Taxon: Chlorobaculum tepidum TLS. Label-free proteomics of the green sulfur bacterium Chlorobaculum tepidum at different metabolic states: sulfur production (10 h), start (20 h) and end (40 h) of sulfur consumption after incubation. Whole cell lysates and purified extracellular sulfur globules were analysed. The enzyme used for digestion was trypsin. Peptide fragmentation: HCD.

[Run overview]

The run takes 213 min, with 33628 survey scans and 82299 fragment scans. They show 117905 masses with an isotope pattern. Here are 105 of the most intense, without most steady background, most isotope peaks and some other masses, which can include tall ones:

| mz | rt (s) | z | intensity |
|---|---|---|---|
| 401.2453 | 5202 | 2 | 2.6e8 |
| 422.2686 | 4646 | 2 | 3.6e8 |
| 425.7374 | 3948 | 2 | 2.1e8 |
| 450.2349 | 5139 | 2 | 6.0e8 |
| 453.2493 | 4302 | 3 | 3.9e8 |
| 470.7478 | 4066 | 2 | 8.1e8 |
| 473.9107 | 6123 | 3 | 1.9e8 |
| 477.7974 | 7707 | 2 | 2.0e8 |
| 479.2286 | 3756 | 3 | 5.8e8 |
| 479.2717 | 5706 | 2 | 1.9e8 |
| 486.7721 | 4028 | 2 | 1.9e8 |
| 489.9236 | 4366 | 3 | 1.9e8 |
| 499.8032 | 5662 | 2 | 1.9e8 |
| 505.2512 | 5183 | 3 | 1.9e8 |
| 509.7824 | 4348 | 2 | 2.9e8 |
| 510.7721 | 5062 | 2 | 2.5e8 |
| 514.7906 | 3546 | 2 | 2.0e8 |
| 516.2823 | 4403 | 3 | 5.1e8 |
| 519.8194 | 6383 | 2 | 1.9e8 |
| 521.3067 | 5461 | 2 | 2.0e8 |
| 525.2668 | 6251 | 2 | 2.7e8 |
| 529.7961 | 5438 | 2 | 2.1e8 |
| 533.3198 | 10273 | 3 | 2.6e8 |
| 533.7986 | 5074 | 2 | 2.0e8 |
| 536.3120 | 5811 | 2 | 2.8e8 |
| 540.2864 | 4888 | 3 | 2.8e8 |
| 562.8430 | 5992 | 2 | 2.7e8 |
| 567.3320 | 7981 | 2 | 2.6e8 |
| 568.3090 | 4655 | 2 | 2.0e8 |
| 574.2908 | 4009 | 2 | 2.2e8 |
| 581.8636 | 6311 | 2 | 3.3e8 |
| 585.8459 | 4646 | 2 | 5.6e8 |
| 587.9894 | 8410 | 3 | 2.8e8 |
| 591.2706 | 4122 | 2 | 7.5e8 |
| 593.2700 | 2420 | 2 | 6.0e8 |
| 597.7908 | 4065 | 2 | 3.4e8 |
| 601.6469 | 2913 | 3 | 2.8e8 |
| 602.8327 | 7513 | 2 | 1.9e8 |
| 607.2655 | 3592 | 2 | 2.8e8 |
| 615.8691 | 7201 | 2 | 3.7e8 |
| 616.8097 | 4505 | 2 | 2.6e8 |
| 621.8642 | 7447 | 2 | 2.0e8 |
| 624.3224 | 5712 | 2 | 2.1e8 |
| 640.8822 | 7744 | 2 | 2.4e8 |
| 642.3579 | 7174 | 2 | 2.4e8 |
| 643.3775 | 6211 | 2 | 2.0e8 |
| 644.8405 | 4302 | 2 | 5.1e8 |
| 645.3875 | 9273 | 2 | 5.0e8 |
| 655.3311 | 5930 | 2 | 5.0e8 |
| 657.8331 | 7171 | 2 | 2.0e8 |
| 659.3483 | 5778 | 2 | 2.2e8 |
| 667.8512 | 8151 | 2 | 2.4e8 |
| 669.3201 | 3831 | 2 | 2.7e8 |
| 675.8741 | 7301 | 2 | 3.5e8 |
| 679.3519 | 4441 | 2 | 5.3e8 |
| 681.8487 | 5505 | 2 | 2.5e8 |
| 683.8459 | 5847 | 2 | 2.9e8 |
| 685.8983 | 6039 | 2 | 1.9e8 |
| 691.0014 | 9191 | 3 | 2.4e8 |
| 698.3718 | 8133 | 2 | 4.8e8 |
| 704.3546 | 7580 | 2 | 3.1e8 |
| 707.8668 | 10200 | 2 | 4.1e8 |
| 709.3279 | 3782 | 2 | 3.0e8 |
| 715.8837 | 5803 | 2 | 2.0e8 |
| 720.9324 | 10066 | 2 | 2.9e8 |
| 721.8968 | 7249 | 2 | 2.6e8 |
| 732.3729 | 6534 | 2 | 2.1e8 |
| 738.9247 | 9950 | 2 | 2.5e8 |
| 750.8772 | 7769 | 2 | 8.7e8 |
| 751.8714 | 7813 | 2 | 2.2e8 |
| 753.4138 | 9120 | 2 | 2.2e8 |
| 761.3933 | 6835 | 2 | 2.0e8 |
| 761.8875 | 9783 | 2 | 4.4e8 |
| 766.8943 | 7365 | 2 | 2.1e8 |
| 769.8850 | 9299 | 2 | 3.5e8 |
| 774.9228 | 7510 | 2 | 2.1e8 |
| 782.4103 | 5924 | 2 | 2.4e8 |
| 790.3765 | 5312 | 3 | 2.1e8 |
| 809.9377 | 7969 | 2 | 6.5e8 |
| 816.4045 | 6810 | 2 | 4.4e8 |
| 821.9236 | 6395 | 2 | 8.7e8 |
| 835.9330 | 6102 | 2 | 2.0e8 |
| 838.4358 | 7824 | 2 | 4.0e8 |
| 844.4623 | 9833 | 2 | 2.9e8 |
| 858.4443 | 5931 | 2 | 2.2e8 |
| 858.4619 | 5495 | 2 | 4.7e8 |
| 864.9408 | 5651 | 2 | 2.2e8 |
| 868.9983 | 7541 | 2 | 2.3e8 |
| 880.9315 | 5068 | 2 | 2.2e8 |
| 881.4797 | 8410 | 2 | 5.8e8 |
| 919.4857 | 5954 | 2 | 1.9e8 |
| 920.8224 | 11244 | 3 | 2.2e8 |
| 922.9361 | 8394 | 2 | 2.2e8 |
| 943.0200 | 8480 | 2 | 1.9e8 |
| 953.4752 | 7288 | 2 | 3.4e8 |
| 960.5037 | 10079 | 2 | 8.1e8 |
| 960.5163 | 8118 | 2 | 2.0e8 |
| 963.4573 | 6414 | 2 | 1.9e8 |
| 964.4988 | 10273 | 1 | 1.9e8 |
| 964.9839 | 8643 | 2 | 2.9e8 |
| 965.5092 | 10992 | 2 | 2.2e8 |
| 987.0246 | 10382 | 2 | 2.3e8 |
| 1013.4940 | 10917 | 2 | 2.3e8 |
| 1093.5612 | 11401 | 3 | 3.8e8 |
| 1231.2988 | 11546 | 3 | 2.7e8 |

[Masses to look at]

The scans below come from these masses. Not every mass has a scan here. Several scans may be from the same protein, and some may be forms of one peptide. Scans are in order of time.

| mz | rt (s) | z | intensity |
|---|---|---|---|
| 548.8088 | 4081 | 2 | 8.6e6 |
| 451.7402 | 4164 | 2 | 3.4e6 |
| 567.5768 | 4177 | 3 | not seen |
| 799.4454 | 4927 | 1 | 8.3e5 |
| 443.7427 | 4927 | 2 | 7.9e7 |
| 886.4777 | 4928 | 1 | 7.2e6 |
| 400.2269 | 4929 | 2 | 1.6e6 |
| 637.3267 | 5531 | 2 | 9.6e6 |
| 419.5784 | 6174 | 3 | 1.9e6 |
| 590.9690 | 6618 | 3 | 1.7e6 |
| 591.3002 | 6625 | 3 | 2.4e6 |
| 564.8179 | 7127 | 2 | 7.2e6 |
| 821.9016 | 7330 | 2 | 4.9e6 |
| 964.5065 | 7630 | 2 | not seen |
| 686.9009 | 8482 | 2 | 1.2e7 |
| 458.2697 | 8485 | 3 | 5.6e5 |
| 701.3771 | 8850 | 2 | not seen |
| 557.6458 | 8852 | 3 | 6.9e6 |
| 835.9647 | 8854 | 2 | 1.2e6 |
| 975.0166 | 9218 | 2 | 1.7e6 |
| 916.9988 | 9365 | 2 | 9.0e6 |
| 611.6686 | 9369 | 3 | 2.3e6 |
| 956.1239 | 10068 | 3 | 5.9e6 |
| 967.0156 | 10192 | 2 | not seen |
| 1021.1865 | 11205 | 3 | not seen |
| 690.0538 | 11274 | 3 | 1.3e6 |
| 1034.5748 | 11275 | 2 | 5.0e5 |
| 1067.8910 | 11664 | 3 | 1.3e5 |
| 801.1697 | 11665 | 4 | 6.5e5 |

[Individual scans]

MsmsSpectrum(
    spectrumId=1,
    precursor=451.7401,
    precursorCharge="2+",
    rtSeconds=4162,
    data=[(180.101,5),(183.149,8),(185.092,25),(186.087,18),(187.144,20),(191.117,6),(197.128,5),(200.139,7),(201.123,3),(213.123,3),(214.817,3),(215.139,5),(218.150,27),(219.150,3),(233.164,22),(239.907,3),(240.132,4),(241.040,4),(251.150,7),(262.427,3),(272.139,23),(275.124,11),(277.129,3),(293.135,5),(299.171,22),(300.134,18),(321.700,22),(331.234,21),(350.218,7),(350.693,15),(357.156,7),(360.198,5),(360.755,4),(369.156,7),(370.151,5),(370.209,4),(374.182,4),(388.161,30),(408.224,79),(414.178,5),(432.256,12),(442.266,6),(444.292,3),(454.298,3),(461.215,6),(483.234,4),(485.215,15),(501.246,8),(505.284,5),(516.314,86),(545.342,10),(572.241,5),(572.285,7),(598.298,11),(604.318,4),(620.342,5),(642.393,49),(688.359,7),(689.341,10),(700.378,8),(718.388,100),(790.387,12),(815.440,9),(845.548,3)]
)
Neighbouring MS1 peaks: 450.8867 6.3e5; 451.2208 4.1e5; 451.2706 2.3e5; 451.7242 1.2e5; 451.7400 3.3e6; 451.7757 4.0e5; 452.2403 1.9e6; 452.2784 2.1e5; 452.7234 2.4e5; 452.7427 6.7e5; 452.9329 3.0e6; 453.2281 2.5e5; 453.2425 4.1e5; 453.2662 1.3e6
Peak assignments:
mz,ion
185.09,b2
186.09,GQ internal
200.14,y2-H2O
201.12,y2-NH3
218.15,y2
272.14,PW[+15.9949]-CO internal
299.17,GQL internal
300.13,PW[+15.9949] internal
331.23,y3
357.16,PW[+15.9949]G internal
369.16,b3-H2O
370.21,GQLA internal
388.16,W[+15.9949]GQ internal
408.22,y7++
442.27,y4-NH3
485.22,PW[+15.9949]GQ internal
501.25,W[+15.9949]GQL internal
516.31,y5
572.24,b5
598.30,PW[+15.9949]GQL internal
718.39,y6
815.44,y7
Leading candidate: SPW[+15.9949]GQLAK
Posterior probability: 90%
Source protein: Large ribosomal subunit protein uL2 (rplB, Q8KAH5)

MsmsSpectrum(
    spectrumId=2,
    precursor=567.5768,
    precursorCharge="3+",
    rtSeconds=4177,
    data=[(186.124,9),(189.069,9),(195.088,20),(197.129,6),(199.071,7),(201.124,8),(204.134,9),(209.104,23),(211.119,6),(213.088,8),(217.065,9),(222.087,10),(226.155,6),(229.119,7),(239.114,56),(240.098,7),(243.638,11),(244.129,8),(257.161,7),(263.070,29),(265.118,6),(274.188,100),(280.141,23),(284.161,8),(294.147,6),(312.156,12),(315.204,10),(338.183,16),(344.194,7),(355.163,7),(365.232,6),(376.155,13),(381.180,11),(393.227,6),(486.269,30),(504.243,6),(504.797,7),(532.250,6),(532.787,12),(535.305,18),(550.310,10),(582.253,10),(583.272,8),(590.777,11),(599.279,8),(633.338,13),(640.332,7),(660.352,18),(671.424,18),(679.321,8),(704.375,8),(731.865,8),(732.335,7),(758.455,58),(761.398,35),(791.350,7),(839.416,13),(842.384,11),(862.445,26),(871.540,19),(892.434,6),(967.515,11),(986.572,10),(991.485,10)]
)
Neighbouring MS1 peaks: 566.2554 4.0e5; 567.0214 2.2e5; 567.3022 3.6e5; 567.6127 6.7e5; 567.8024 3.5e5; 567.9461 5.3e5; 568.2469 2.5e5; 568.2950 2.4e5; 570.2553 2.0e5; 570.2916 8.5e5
Peak assignments:
mz,ion
186.12,y2-H2O
189.07,b2
204.13,y2
504.24,y6
590.78,y12++
732.34,y8
Leading candidate: GMAM[+15.9949]NPVDHPMGGGEGK
Posterior probability: 80%
Other possibilities: GM[+15.9949]AMNPVDHPMGGGEGK 10%
The doubt is over which residue is modified.
Source protein: Large ribosomal subunit protein uL2 (rplB, Q8KAH5)
Likely co-fragmented peptide: THVEDKETGAFPDVR (3+), giving b2 239.11, y2 274.19, b3 338.18, y4 486.27, b5 582.25, y5 633.34, y6 704.38, y7 761.40, y8 862.45, y9 991.49

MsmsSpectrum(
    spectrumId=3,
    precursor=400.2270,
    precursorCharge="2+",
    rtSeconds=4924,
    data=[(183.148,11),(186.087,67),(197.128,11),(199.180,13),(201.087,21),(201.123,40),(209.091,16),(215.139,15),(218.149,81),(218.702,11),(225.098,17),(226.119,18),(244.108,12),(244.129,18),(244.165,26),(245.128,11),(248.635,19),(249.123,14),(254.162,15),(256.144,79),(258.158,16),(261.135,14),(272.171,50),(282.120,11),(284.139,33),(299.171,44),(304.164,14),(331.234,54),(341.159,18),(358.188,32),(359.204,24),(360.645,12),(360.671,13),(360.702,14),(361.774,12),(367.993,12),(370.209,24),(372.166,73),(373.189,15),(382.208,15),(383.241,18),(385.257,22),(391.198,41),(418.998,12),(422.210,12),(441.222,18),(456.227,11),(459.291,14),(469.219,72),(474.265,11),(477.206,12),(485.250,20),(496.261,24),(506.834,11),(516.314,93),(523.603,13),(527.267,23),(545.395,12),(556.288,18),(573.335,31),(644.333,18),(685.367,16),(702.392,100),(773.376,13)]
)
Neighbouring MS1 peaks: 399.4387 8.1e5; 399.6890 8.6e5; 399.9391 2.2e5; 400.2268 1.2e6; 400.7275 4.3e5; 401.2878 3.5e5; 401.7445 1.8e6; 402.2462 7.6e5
Compared with scan 1, this peptide measures about 103.03 Da lighter. Shared peaks include that scan's y2, y3 and y5. Moved by the same mass: that scan's b5 to 469.22 (b4 here).
Peak assignments:
mz,ion
201.12,y2-NH3
218.15,y2
256.14,a2
284.14,b2
299.17,GQL internal
331.23,y3
341.16,b3
370.21,GQLA internal
372.17,WGQ internal
441.22,a4
459.29,y4
469.22,b4
485.25,WGQL internal
516.31,y5
685.37,y6-NH3
702.39,y6
Leading candidate: PWGQLAK
Posterior probability: 95%
Source protein: Large ribosomal subunit protein uL2 (rplB, Q8KAH5)

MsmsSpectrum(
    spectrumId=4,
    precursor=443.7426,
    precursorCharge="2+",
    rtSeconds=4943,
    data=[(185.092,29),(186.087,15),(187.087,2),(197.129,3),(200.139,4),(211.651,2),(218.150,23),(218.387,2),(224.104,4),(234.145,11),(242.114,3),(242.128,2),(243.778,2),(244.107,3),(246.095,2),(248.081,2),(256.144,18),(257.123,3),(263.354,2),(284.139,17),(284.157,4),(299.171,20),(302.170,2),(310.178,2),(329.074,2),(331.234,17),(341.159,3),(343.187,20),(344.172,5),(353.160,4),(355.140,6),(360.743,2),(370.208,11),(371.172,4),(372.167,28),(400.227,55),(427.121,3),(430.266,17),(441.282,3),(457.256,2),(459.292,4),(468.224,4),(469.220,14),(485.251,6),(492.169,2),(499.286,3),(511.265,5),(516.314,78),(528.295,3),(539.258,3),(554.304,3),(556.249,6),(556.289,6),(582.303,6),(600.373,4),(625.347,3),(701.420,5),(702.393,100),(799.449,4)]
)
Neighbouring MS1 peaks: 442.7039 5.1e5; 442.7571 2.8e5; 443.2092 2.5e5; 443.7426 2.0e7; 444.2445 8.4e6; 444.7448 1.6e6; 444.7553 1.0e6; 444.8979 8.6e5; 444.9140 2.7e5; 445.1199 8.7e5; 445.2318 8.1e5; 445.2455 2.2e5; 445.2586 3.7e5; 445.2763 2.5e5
Relative to scan 1, the neutral mass is about 16.00 Da lighter. Recurring here: scan 1's b2, y2, y3 and y5. Moved by the same mass, divided by the ion's charge: that scan's b5 to 556.25, y6 to 702.39, y7 to 799.45, y7++ to 400.23.
Peak assignments:
mz,ion
185.09,b2
186.09,GQ internal
200.14,y2-H2O
218.15,y2
244.11,WG internal
256.14,PW-CO internal
284.14,PW internal
299.17,GQL internal
331.23,y3
341.16,PWG internal
343.19,y6-NH3++
353.16,b3-H2O
370.21,GQLA internal
371.17,b3
372.17,WGQ internal
400.23,y7++
441.28,y4-H2O
459.29,y4
469.22,PWGQ internal
485.25,WGQL internal
499.29,y5-NH3
516.31,y5
556.25,b5
582.30,PWGQL internal
702.39,y6
799.45,y7
Leading candidate: SPWGQLAK
Posterior probability: 99%
Source protein: Large ribosomal subunit protein uL2 (rplB, Q8KAH5)

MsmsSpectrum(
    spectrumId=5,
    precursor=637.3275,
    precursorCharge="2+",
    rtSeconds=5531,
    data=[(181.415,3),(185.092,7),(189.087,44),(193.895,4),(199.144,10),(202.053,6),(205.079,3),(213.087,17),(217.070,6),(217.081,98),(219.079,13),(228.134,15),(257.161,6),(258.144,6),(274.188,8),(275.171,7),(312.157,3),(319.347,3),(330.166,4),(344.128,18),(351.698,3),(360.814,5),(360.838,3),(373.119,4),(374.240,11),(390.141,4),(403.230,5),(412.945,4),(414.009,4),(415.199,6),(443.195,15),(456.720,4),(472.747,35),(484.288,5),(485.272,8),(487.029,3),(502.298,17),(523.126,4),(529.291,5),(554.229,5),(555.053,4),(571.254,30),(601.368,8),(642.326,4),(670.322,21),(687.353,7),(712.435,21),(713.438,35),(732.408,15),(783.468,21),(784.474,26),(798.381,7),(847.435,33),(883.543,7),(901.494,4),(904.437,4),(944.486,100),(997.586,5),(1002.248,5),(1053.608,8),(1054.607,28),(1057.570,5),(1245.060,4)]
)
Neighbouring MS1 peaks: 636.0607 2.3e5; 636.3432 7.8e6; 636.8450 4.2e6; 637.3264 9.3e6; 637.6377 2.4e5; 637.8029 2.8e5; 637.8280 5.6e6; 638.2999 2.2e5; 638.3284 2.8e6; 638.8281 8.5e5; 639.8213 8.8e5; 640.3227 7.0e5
Peak assignments:
mz,ion
185.09,PD-CO internal
189.09,a2
213.09,PD internal
217.08,b2
228.13,VQ internal
257.16,y2-H2O
258.14,y2-NH3
275.17,y2
312.16,b3-H2O
330.17,b3
344.13,PDM internal
374.24,y3
443.20,PDMV internal
472.75,y8++
484.29,y4-H2O
485.27,y4-NH3
502.30,y4
529.29,y9++
571.25,PDMVQ internal
601.37,y5
670.32,PDMVQV internal
732.41,y6
847.44,y7
944.49,y8
1057.57,y9
Leading candidate: SEIPDMVQVQK
Posterior probability: 99%
Source protein: Thiol:disulfide interchange protein, thioredoxin family protein (CT2233, Q8KAD0)
Likely co-fragmented peptide: AM[+15.9949]GNVAPLVEVR (2+), giving b2 219.08, y2 274.19, b4 390.14, y3 403.23, y6 712.44, y7 783.47, y10 1053.61

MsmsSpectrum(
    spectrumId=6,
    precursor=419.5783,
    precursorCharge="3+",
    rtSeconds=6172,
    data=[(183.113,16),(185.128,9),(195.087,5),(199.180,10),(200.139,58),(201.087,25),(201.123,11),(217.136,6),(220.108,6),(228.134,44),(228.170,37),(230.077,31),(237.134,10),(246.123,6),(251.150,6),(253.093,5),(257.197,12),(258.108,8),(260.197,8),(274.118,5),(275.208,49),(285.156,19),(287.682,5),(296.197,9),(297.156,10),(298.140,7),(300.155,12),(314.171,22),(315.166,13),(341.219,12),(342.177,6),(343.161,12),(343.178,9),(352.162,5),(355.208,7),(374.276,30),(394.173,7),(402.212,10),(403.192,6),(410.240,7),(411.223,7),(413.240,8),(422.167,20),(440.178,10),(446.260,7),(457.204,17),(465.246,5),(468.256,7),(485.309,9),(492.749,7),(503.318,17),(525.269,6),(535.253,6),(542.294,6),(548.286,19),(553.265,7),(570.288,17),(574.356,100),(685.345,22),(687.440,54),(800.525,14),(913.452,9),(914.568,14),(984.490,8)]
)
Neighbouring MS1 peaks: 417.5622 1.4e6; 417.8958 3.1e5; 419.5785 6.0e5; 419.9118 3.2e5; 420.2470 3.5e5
Peak assignments:
mz,ion
228.13,GGI internal
230.08,b3
257.20,y2-H2O
275.21,y2
285.16,GIN internal
287.68,y5++
300.16,AEV internal
314.17,IAE internal
315.17,a4
341.22,INL internal
342.18,GGIN internal
343.16,b4
374.28,y3
413.24,IAEV internal
440.18,b5-NH3
457.20,b5
485.31,y4-H2O
503.32,y4
542.29,a6
553.27,b6-NH3
570.29,b6
574.36,y5
687.44,y6
800.53,y7
914.57,y8
Leading candidate: DGGINLIAEVKK
Posterior probability: 99%
Source protein: Indole-3-glycerol phosphate synthase (trpC, Q8KBW1)
Likely co-fragmented peptide: MAAADLHELMR (3+), giving y4 548.29, y5 685.35, y7 913.45, y8 984.49

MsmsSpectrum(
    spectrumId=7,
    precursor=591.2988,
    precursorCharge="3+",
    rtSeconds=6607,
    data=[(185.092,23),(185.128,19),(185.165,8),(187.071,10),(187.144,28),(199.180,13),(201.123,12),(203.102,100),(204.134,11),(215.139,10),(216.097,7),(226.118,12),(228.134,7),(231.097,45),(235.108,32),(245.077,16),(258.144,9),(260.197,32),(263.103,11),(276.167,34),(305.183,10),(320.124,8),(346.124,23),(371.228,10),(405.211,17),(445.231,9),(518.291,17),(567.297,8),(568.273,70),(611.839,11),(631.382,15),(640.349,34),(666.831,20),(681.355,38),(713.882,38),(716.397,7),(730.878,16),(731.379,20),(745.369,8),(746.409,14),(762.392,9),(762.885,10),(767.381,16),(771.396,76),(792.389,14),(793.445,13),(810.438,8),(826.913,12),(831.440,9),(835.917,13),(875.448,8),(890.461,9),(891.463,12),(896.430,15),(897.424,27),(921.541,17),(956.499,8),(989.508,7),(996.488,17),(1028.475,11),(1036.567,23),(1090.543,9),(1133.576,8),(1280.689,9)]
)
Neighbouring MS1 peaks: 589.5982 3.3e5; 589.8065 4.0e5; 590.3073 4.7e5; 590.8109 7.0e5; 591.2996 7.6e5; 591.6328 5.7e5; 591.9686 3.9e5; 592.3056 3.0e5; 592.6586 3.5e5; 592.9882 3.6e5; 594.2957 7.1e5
Peak assignments:
mz,ion
258.14,b2
276.17,y2
405.21,b3
518.29,b4
568.27,y4
631.38,b5
681.36,y5
746.41,b6
792.39,y6-NH3
875.45,b7
1090.54,b9
Leading candidate: KEFIIDESQIYETR via the M+1 peak
Posterior probability: 85%
Other possibilities: KEFIIDESQ[+0.9840]IYETR 5%
A deamidated peptide is hard to tell from a heavier isotope of the unmodified one.
Source protein: Indole-3-glycerol phosphate synthase (trpC, Q8KBW1)

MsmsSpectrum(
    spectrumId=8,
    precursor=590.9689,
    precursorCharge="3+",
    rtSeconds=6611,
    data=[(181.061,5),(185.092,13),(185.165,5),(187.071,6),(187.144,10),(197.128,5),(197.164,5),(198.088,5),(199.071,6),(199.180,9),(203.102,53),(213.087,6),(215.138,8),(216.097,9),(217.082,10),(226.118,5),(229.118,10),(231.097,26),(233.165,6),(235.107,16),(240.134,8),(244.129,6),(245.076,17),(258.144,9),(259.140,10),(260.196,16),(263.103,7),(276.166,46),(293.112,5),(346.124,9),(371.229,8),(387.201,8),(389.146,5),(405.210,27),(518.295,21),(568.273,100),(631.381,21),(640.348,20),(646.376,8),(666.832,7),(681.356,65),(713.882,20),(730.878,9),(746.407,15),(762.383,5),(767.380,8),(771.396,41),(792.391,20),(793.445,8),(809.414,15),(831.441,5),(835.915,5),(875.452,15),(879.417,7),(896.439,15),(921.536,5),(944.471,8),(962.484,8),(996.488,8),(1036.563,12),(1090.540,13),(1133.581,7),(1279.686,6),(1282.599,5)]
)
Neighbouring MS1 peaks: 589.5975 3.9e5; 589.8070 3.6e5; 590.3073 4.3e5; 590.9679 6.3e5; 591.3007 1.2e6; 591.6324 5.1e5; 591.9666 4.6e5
Peak assignments:
mz,ion
198.09,SQ-H2O internal
199.07,ES-H2O internal
203.10,ET-CO internal
213.09,ET-H2O internal
216.10,SQ internal
217.08,ES internal
229.12,ID internal
231.10,ET internal
240.13,b2-H2O
245.08,DE internal
258.14,b2
259.14,y2-NH3
276.17,y2
293.11,YE internal
387.20,b3-H2O
405.21,b3
518.30,b4
568.27,y4
631.38,b5
681.36,y5
746.41,b6
792.39,y6-NH3
809.41,y6
875.45,b7
879.42,y7-NH3
896.44,y7
944.47,b8-H2O
962.48,b8
1090.54,b9
Leading candidate: KEFIIDESQIYETR
Posterior probability: 99%
Source protein: Indole-3-glycerol phosphate synthase (trpC, Q8KBW1)

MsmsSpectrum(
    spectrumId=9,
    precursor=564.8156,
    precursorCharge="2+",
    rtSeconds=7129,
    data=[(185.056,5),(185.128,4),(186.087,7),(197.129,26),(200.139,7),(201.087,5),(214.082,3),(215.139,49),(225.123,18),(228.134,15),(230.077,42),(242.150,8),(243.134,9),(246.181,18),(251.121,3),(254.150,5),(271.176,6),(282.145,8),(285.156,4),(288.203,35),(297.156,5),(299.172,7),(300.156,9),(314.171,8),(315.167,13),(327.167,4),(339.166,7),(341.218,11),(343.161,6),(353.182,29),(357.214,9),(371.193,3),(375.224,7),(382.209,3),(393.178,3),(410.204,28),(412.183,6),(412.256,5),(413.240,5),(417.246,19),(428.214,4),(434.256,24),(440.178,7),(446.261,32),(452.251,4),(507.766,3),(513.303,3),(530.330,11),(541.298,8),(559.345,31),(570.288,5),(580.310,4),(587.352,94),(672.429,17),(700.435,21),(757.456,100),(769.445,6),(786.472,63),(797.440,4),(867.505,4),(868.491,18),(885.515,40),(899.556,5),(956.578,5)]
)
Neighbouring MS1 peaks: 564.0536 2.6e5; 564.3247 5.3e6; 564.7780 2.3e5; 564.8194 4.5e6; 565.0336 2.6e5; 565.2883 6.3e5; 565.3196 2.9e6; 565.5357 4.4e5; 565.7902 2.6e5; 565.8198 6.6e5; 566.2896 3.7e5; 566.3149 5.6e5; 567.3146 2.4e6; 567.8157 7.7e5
Relative to scan 6, this peptide measures about 128.10 Da lighter. Recurring here: that scan's b3, b4 and b6. Moved by the same mass: scan 6's y3 to 246.18 (y2 here), y4 to 375.22 (y3 here), y5 to 446.26 (y4 here), y6 to 559.35 (y5 here), y7 to 672.43 (y6 here).
Peak assignments:
mz,ion
228.13,GGI internal
230.08,b3
246.18,y2
282.15,AEV-H2O internal
285.16,GIN internal
300.16,AEV internal
314.17,IAE internal
315.17,a4
341.22,INL internal
343.16,b4
357.21,y3-H2O
375.22,y3
412.26,NLIA internal
413.24,IAEV internal
440.18,b5-NH3
446.26,y4
559.35,y5
570.29,b6
672.43,y6
769.45,y7-NH3
786.47,y7
899.56,y8
956.58,y9
Leading candidate: DGGINLIAEVK
Posterior probability: 99%
Source protein: Indole-3-glycerol phosphate synthase (trpC, Q8KBW1)
Likely co-fragmented peptide: ELQGLGLEIR (2+), giving b2 243.13, y2 288.20, b3 371.19, y3 417.25, b4 428.21, y4 530.33, b5 541.30, y5 587.35, y6 700.44, y7 757.46, y8 885.52

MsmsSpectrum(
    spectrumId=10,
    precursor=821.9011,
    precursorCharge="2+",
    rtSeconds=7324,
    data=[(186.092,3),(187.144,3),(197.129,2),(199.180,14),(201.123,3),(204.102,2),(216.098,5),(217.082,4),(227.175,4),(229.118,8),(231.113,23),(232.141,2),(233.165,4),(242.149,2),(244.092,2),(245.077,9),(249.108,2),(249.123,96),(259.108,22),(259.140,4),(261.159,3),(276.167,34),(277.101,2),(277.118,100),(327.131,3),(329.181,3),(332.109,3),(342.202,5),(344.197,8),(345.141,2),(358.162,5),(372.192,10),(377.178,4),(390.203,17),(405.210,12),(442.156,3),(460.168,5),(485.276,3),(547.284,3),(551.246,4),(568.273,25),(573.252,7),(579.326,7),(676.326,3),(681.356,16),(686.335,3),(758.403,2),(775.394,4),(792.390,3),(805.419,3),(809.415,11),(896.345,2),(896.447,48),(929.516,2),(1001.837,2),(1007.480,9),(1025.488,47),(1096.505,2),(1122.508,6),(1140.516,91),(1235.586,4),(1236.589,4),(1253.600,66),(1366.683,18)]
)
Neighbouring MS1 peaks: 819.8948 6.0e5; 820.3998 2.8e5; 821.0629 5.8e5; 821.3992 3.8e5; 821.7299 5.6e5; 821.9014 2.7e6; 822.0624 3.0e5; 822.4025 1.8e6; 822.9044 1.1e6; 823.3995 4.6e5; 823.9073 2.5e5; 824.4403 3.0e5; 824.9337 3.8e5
Against scan 8, this peptide measures about 128.10 Da lighter. The peaks in common include that scan's y2, y4, y5, y6 and y7. Moved by the same mass: that scan's b3 to 277.12 (b2 here), b4 to 390.20 (b3 here).
Peak assignments:
mz,ion
199.18,II-CO internal
201.12,ID-CO internal
216.10,SQ internal
217.08,ES internal
227.18,II internal
229.12,ID internal
233.17,FI-CO internal
242.15,QI internal
245.08,DE internal
249.12,a2
259.11,b2-H2O
259.14,y2-NH3
261.16,FI internal
276.17,y2
277.12,b2
327.13,ESQ-H2O internal
329.18,SQI internal
332.11,DES internal
342.20,IID internal
345.14,ESQ internal
358.16,IDE internal
372.19,b3-H2O
390.20,b3
405.21,y3
460.17,DESQ internal
485.28,b4-H2O
551.25,y4-NH3
568.27,y4
681.36,y5
792.39,y6-NH3
809.42,y6
896.45,y7
1007.48,y8-H2O
1025.49,y8
1122.51,y9-H2O
1140.52,y9
1235.59,y10-H2O
1236.59,y10-H2O M+1
1253.60,y10
1366.68,y11
Leading candidate: EFIIDESQIYETR
Posterior probability: 99%
Source protein: Indole-3-glycerol phosphate synthase (trpC, Q8KBW1)
Likely co-fragmented peptide: GADVM[+15.9949]LRPLSDGSGWQVEAVSDR (3+), giving b3 244.09, y3 377.18, y5 547.28, y6 676.33, y7 775.39

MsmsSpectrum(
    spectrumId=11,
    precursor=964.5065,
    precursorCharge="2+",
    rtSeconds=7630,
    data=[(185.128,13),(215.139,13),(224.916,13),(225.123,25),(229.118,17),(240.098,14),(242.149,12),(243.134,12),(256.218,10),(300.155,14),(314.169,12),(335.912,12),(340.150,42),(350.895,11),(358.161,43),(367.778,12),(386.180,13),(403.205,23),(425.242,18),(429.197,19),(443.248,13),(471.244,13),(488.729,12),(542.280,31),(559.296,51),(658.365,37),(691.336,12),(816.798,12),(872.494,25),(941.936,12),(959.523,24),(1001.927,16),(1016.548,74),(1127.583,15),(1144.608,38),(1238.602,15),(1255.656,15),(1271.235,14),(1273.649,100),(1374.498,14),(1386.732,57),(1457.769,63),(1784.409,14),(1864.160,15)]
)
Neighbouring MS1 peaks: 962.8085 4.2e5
Peak assignments:
mz,ion
185.13,IA internal
215.14,a2
225.12,b2-H2O
229.12,LD internal
243.13,b2
300.16,DIA internal
314.17,AIE internal
340.15,b3-H2O
358.16,b3
386.18,y3-NH3
403.21,y3
443.25,a4
471.24,b4
542.28,b5
559.30,y5
658.37,y6
872.49,y8
959.52,y9
1016.55,y10
1127.58,y11-NH3
1144.61,y11
1273.65,y12
1386.73,y13
1457.77,y14
Leading candidate: ELDIAIEQGSTIVGVNNR
Posterior probability: 99%
Source protein: Indole-3-glycerol phosphate synthase (trpC, Q8KBW1)

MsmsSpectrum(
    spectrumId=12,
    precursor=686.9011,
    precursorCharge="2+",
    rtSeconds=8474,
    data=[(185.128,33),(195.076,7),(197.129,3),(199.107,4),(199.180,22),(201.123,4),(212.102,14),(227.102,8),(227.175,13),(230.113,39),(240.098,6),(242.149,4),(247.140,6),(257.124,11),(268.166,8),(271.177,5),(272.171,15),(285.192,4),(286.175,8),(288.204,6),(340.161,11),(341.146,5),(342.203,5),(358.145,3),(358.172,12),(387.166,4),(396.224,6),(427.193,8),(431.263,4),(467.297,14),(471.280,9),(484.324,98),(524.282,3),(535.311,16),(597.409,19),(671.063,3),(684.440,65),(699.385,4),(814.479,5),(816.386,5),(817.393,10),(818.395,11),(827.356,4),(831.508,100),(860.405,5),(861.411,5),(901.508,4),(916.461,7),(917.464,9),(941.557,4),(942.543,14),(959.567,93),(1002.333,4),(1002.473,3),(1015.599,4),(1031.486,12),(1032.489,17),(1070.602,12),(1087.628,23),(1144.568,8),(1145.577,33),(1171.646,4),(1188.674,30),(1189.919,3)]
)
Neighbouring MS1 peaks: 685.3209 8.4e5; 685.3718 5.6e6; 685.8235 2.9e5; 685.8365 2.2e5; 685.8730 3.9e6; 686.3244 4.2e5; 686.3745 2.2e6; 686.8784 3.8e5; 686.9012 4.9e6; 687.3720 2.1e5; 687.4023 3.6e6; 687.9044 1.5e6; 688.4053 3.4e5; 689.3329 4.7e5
Peak assignments:
mz,ion
185.13,b2
197.13,PV internal
201.12,SI internal
212.10,TQ-H2O internal
230.11,TQ internal
257.12,QQ internal
268.17,b3-H2O
271.18,y2-NH3
286.18,b3
288.20,y2
340.16,TQQ-H2O internal
358.17,TQQ internal
396.22,b4-H2O
467.30,y4-NH3
471.28,y8-H2O++
484.32,y4
524.28,b5-H2O
535.31,y9-H2O++
597.41,y5
684.44,y6
814.48,y7-NH3
831.51,y7
941.56,y8-H2O
942.54,y8-NH3
959.57,y8
1070.60,y9-NH3
1087.63,y9
1171.65,y10-NH3
1188.67,y10
Leading candidate: AITQQFSIPVLR
Posterior probability: 99%
Source protein: Indole-3-glycerol phosphate synthase (trpC, Q8KBW1)

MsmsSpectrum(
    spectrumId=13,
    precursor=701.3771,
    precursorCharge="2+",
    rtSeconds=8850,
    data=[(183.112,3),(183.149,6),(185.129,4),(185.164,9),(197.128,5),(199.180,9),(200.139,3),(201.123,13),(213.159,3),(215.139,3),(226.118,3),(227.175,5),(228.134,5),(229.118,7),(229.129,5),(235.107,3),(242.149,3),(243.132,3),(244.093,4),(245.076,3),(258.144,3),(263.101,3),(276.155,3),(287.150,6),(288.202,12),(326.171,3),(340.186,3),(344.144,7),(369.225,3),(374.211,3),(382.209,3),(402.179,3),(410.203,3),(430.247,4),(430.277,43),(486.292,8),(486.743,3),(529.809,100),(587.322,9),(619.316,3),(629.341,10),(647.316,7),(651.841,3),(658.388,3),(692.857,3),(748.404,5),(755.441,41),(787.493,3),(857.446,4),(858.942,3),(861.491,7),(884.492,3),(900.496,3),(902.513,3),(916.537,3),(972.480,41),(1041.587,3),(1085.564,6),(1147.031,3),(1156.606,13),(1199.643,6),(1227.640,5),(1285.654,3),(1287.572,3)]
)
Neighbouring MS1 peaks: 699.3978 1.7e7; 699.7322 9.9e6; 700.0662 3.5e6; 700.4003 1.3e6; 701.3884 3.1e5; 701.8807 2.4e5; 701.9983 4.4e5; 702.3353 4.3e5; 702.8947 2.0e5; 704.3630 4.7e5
Peak assignments:
mz,ion
185.13,IA internal
201.12,a2
229.12,b2
229.13,y2-NH3
235.11,DF-CO internal
245.08,ED internal
263.10,DF internal
326.17,PLD internal
344.14,b3
430.28,y4
486.74,b8++
529.81,y9++
587.32,y10++
619.32,a5
647.32,b5
651.84,y11++
658.39,y6
692.86,prec-NH3++
755.44,y7
857.45,b7
972.48,b8
1041.59,y9-NH3
1085.56,b9
1156.61,b10
1199.64,a11
1227.64,b11
1285.65,y11-NH3
Leading candidate: VEDFRPLDIAAR
Posterior probability: 99%
Source protein: Indole-3-glycerol phosphate synthase (trpC, Q8KBW1)

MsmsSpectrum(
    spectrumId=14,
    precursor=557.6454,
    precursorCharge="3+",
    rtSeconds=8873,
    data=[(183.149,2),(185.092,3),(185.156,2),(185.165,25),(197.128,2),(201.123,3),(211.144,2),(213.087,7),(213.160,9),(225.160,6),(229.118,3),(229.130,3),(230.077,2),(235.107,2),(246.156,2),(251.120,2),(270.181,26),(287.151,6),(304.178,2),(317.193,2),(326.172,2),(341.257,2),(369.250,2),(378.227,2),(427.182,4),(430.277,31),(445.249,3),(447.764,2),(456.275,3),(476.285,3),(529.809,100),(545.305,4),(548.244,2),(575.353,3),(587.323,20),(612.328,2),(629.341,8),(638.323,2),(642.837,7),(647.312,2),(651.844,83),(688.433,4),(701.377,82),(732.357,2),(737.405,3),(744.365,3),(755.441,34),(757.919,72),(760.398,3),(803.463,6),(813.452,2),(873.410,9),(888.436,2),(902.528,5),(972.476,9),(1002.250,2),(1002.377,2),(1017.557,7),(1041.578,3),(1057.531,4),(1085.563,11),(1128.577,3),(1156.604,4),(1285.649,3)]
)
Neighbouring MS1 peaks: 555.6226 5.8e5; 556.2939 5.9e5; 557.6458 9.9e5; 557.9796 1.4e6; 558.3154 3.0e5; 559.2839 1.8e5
Compared with scan 13, this peptide measures about 269.17 Da heavier. The peaks in common include scan 13's y4, y7, y9++, y10++ and y11++.
Peak assignments:
mz,ion
183.15,PL-CO internal
185.17,VL-CO internal
201.12,VE-CO internal
211.14,PL internal
213.16,VL internal
229.12,VE internal
229.13,y2-NH3
246.16,y2
270.18,b3
304.18,FR internal
317.19,y3
326.17,PLD internal
341.26,a4
369.25,b4
378.23,y7++
430.28,y4
447.76,y8-NH3++
456.28,y8++
529.81,y9++
545.31,y5
548.24,EDFR internal
587.32,y10++
612.33,b11-H2O++
642.84,y11-H2O++
651.84,y11++
701.38,y12++
755.44,y7
757.92,y13++
1041.58,y9-NH3
1156.60,y10-NH3
1285.65,y11-NH3
Leading candidate: GVLVEDFRPLDIAAR
Posterior probability: 99%
Source protein: Indole-3-glycerol phosphate synthase (trpC, Q8KBW1)

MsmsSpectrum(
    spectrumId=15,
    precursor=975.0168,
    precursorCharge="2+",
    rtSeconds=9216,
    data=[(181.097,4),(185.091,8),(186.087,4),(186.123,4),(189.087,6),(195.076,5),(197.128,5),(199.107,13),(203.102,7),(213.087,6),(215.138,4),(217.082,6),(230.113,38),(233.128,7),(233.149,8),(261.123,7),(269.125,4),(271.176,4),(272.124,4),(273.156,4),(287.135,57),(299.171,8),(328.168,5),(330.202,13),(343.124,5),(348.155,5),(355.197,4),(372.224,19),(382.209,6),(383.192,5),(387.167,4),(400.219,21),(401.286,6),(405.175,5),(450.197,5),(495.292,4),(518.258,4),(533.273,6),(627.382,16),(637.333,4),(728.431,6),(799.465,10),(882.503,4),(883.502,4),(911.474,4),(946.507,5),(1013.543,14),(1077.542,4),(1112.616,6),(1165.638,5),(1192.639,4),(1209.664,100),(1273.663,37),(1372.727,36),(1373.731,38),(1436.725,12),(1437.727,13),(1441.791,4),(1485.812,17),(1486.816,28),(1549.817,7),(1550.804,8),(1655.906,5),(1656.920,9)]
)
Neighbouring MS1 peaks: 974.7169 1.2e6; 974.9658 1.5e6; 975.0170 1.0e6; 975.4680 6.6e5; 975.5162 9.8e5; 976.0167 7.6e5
Peak assignments:
mz,ion
213.09,b2-NH3
230.11,b2
269.13,b3-H2O
271.18,y2-NH3
287.14,b3
299.17,QGI internal
328.17,PVM internal
372.22,a4
382.21,b4-H2O
383.19,b4-NH3
400.22,b4
401.29,y3
495.29,b5-H2O
627.38,y5
637.33,y11++
728.43,y6
799.47,y7
882.50,y8-CH4SO
946.51,y8
1013.54,y9-CH4SO
1077.54,y9
1112.62,y10-CH4SO
1209.66,y11-CH4SO
1273.66,y11
1372.73,y12-CH4SO
1373.73,y12-CH4SO M+1
1436.73,y12
1437.73,y12 M+1
1485.81,y13-CH4SO
1486.82,y13-CH4SO M+1
1549.82,y13
Leading candidate: TQGIIYPVMM[+15.9949]ATPELIR
Posterior probability: 95%
Other possibilities: TQGIIYPVM[+15.9949]MATPELIR 5%
The doubt is over which residue is modified.
Source protein: Thiol:disulfide interchange protein, thioredoxin family protein (CT2233, Q8KAD0)

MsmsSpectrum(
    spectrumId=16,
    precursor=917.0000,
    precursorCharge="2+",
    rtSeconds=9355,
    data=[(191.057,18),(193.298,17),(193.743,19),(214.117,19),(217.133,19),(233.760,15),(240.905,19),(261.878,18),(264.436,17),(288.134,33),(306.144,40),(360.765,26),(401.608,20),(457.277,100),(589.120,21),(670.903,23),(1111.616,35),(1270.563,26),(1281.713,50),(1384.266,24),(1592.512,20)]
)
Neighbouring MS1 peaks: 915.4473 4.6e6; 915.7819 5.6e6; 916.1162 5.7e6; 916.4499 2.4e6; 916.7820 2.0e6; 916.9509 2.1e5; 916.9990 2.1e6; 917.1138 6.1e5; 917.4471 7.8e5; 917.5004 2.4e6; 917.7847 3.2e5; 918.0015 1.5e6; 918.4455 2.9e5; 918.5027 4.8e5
Peak assignments:
mz,ion
214.12,VN internal
288.13,b3-H2O
306.14,b3
457.28,y4
1111.62,y10
1281.71,y12
Leading candidate: GFTFVGIAVNEQLPNVK
Posterior probability: 90%
Source protein: Thiol:disulfide interchange protein, thioredoxin family protein (CT2233, Q8KAD0)

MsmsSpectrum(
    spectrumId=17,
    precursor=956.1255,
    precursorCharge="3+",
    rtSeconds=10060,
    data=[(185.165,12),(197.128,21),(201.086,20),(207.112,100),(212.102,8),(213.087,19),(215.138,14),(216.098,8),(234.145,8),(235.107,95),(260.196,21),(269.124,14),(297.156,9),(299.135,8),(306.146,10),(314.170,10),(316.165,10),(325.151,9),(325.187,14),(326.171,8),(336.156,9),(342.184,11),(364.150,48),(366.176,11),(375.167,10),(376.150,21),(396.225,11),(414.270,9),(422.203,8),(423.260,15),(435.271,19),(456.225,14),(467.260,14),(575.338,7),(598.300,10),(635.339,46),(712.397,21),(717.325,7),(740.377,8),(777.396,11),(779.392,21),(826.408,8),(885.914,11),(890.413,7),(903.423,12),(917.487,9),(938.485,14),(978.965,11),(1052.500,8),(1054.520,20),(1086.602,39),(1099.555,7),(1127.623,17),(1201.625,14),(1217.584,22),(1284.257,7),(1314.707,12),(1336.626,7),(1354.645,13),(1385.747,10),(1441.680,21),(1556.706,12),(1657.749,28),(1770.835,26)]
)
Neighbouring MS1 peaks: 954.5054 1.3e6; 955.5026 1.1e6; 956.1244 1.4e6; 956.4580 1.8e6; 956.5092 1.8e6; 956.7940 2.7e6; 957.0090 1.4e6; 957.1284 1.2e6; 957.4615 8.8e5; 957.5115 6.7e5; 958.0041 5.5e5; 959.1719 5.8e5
Peak assignments:
mz,ion
197.13,LT-H2O internal
201.09,AE internal
207.11,a2
213.09,PD internal
215.14,LT internal
216.10,GAS internal
235.11,b2
260.20,y2
306.15,SAF internal
314.17,AEL internal
336.16,a3
364.15,b3
376.15,PDY internal
423.26,y3
635.34,y5
779.39,y7
885.91,y15++
978.97,y17++
1052.50,y18++
1054.52,y9
1217.58,y10
1336.63,y11-H2O
1354.65,y11
1441.68,y12
1556.71,y13
1657.75,y14
1770.84,y15
Leading candidate: YAELGASAFSVLTDSHYFQGSPDYLK
Posterior probability: 99%
Source protein: Indole-3-glycerol phosphate synthase (trpC, Q8KBW1)
Likely co-fragmented peptide: MPLNAAIDPVLSDIDLSK (2+), giving y2 234.15, b3 342.18, b4 456.23, y5 575.34, b6 598.30, y7 777.40, b8 826.41, y10 1086.60, y11 1201.63, y12 1314.71, y13 1385.75

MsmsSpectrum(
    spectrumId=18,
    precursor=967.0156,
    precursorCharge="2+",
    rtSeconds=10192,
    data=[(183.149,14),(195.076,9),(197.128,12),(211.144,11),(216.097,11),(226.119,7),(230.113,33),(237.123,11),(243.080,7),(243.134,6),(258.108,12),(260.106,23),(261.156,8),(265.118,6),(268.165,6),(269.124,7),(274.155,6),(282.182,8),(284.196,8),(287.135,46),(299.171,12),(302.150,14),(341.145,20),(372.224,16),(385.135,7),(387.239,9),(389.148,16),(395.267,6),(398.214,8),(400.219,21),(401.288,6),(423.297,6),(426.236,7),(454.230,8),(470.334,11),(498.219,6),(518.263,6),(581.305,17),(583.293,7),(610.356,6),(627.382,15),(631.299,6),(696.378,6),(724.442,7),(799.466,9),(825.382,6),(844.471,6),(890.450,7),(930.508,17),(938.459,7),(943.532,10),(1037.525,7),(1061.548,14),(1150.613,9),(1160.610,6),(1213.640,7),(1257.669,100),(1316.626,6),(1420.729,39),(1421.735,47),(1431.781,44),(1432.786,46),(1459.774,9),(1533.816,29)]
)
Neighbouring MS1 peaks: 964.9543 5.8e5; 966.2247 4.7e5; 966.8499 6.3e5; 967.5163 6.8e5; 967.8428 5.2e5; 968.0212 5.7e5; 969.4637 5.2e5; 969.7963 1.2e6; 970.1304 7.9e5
Against scan 15, this peptide measures about 16.00 Da lighter. The peaks in common include that scan's b2, b3, b4, y3, y5 and y7. Shifted by that mass: that scan's y8 to 930.51, y9 to 1061.55, y11 to 1257.67, y12 to 1420.73, y13 to 1533.82.
Peak assignments:
mz,ion
230.11,b2
269.12,b3-H2O
284.20,GII internal
287.14,b3
299.17,QGI internal
372.22,a4
400.22,b4
401.29,y3
610.36,y5-NH3
627.38,y5
799.47,y7
930.51,y8
1061.55,y9
1160.61,y10
1257.67,y11
1420.73,y12
1421.74,y12 M+1
1533.82,y13
Leading candidate: TQGIIYPVMMATPELIR
Posterior probability: 99%
Source protein: Thiol:disulfide interchange protein, thioredoxin family protein (CT2233, Q8KAD0)

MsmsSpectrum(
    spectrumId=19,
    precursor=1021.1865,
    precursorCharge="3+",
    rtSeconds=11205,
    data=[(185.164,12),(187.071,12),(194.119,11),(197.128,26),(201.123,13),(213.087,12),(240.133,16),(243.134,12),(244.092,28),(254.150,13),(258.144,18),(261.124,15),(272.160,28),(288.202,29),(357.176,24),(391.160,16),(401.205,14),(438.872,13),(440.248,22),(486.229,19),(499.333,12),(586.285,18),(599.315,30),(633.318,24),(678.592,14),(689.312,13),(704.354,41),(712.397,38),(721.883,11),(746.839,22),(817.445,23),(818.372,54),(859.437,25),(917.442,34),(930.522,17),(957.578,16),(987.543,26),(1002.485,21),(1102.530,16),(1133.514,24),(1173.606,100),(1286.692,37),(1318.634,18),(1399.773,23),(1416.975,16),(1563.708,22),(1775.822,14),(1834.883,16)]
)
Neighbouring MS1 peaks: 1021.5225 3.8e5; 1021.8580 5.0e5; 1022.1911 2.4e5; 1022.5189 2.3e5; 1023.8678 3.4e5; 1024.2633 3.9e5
Peak assignments:
mz,ion
187.07,DA internal
243.13,EL internal
244.09,QD internal
254.15,LAS-H2O internal
261.12,LM[+15.9949] internal
272.16,LAS internal
288.20,y2
357.18,IGEG internal
391.16,DAGF internal
401.21,LASE internal
486.23,b4
599.32,b5
633.32,y5
704.35,y6
712.40,b6
746.84,b13++
817.45,y7
859.44,b7
930.52,y8
987.54,y9
1173.61,y11
1286.69,y12
1399.77,y13
1563.71,b14
Leading candidate: RDDVLLM[+15.9949]QDAGFDAVLIGEGLLASEELR
Posterior probability: 99%
Source protein: Indole-3-glycerol phosphate synthase (trpC, Q8KBW1)

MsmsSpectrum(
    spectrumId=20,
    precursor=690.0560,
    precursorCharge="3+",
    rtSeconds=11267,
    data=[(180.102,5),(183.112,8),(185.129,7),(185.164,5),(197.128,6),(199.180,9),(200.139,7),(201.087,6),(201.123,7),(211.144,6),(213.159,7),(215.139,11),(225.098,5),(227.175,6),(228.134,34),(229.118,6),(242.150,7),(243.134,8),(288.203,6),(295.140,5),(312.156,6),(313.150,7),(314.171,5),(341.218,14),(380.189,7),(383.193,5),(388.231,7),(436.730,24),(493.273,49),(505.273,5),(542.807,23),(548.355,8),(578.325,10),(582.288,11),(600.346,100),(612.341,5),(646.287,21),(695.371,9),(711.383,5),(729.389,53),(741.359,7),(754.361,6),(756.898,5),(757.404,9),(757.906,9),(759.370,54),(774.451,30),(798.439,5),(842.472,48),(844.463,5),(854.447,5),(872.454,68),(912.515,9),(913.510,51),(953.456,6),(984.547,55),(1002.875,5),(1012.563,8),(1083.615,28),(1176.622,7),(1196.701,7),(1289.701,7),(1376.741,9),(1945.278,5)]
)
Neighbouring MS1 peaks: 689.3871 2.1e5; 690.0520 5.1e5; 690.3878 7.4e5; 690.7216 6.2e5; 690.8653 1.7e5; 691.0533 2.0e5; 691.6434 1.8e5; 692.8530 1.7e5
Peak assignments:
mz,ion
185.13,AL internal
185.16,IV-CO internal
197.13,b2-CH4SO
199.18,LL-CO internal
213.16,IV internal
215.14,LE-CO internal
227.18,LL internal
242.15,QL internal
243.13,LE internal
288.20,y2
295.14,PSQ-H2O internal
313.15,PSQ internal
314.17,ALE internal
582.29,b7-CH4SO
600.35,y5
646.29,b7
695.37,b8-CH4SO
711.38,y6-H2O
729.39,y6
741.36,b8-H2O
759.37,b8
842.47,y7
844.46,a9
854.45,b9-H2O
872.45,b9
913.51,y8
984.55,y9
1083.62,y10
1196.70,y11
Leading candidate: LM[+15.9949]GADAALLIVAALEPSQLR
Posterior probability: 99%
Source protein: Indole-3-glycerol phosphate synthase (trpC, Q8KBW1)

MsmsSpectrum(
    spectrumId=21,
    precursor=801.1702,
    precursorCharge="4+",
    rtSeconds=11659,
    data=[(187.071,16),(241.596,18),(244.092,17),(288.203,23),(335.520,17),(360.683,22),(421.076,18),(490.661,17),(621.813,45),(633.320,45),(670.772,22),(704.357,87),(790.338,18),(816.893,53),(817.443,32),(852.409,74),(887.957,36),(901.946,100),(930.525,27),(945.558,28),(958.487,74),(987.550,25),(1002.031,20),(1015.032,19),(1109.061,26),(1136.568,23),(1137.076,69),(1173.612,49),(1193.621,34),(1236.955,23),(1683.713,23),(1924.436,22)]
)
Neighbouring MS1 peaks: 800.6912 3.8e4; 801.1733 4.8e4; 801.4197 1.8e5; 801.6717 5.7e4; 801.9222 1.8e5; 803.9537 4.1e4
Against scan 19, this peptide measures about 140.11 Da heavier. Shared peaks include scan 19's y2, y5, y6, y7, y8, y9 and y11. Moved by the same mass, divided by the ion's charge: scan 19's b13++ to 816.89 (b14++ here).
Peak assignments:
mz,ion
187.07,DA internal
244.09,QD internal
288.20,y2
621.81,b10++
633.32,y5
704.36,y6
816.89,b14++
817.44,y7
852.41,b15++
901.95,b16++
930.53,y8
958.49,b17++
987.55,y9
1015.03,b18++
1136.57,b21++
1173.61,y11
Leading candidate: RRDDVLLMQDAGFDAVLIGEGLLASEELR
Posterior probability: 90%
Source protein: Indole-3-glycerol phosphate synthase (trpC, Q8KBW1)

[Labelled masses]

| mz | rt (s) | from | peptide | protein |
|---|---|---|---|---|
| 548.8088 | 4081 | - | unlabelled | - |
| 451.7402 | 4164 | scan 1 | SPW[+15.9949]GQLAK | rplB |
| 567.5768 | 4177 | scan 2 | GMAM[+15.9949]NPVDHPMGGGEGK (site uncertain) | rplB |
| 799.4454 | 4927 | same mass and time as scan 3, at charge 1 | PWGQLAK | rplB |
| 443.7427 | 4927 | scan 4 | SPWGQLAK | rplB |
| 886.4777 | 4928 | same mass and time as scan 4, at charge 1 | SPWGQLAK | rplB |
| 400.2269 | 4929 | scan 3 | PWGQLAK | rplB |
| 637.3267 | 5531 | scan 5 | SEIPDMVQVQK | Thiol:disulfide interchange protein, thioredoxin family protein (Q8KAD0) |
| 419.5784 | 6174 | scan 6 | DGGINLIAEVKK | trpC |
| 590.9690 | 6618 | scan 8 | KEFIIDESQIYETR | trpC |
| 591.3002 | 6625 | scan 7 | KEFIIDESQIYETR via the M+1 peak | trpC |
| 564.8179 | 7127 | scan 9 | DGGINLIAEVK | trpC |
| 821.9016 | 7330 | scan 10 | EFIIDESQIYETR | trpC |
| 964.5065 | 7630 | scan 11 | ELDIAIEQGSTIVGVNNR | trpC |
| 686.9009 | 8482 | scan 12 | AITQQFSIPVLR | trpC |
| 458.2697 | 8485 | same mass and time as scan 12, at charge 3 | AITQQFSIPVLR | trpC |
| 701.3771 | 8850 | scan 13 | VEDFRPLDIAAR | trpC |
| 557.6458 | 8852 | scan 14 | GVLVEDFRPLDIAAR | trpC |
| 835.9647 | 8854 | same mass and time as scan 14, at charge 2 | GVLVEDFRPLDIAAR | trpC |
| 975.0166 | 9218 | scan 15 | TQGIIYPVMM[+15.9949]ATPELIR (site uncertain) | Thiol:disulfide interchange protein, thioredoxin family protein (Q8KAD0) |
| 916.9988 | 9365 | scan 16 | GFTFVGIAVNEQLPNVK | Thiol:disulfide interchange protein, thioredoxin family protein (Q8KAD0) |
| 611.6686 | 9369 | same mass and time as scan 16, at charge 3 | GFTFVGIAVNEQLPNVK | Thiol:disulfide interchange protein, thioredoxin family protein (Q8KAD0) |
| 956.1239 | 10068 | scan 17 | YAELGASAFSVLTDSHYFQGSPDYLK | trpC |
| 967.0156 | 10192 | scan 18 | TQGIIYPVMMATPELIR | Thiol:disulfide interchange protein, thioredoxin family protein (Q8KAD0) |
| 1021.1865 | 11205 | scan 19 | RDDVLLM[+15.9949]QDAGFDAVLIGEGLLASEELR | trpC |
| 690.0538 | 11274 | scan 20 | LM[+15.9949]GADAALLIVAALEPSQLR | trpC |
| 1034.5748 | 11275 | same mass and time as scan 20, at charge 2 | LM[+15.9949]GADAALLIVAALEPSQLR | trpC |
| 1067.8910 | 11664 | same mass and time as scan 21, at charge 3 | RRDDVLLMQDAGFDAVLIGEGLLASEELR | trpC |
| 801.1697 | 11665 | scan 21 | RRDDVLLMQDAGFDAVLIGEGLLASEELR | trpC |

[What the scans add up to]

- Scans 1, 2, 3 and 4: 3 peptides of Large ribosomal subunit protein uL2 (rplB, Q8KAH5). These scans cover residues 222-238 and 250-257 of its 279 residues.
- Scans 5, 15, 16 and 18: 3 peptides of Thiol:disulfide interchange protein, thioredoxin family protein (CT2233, Q8KAD0). These scans cover residues 72-82, 88-104 and 109-125 of its 178 residues.
- Scans 6, 7, 8, 9, 10, 11, 12, 13, 14, 17, 19, 20 and 21: 12 peptides of Indole-3-glycerol phosphate synthase (trpC, Q8KBW1). These scans cover residues 48-59, 65-151, 173-190 and 223-251 of its 256 residues.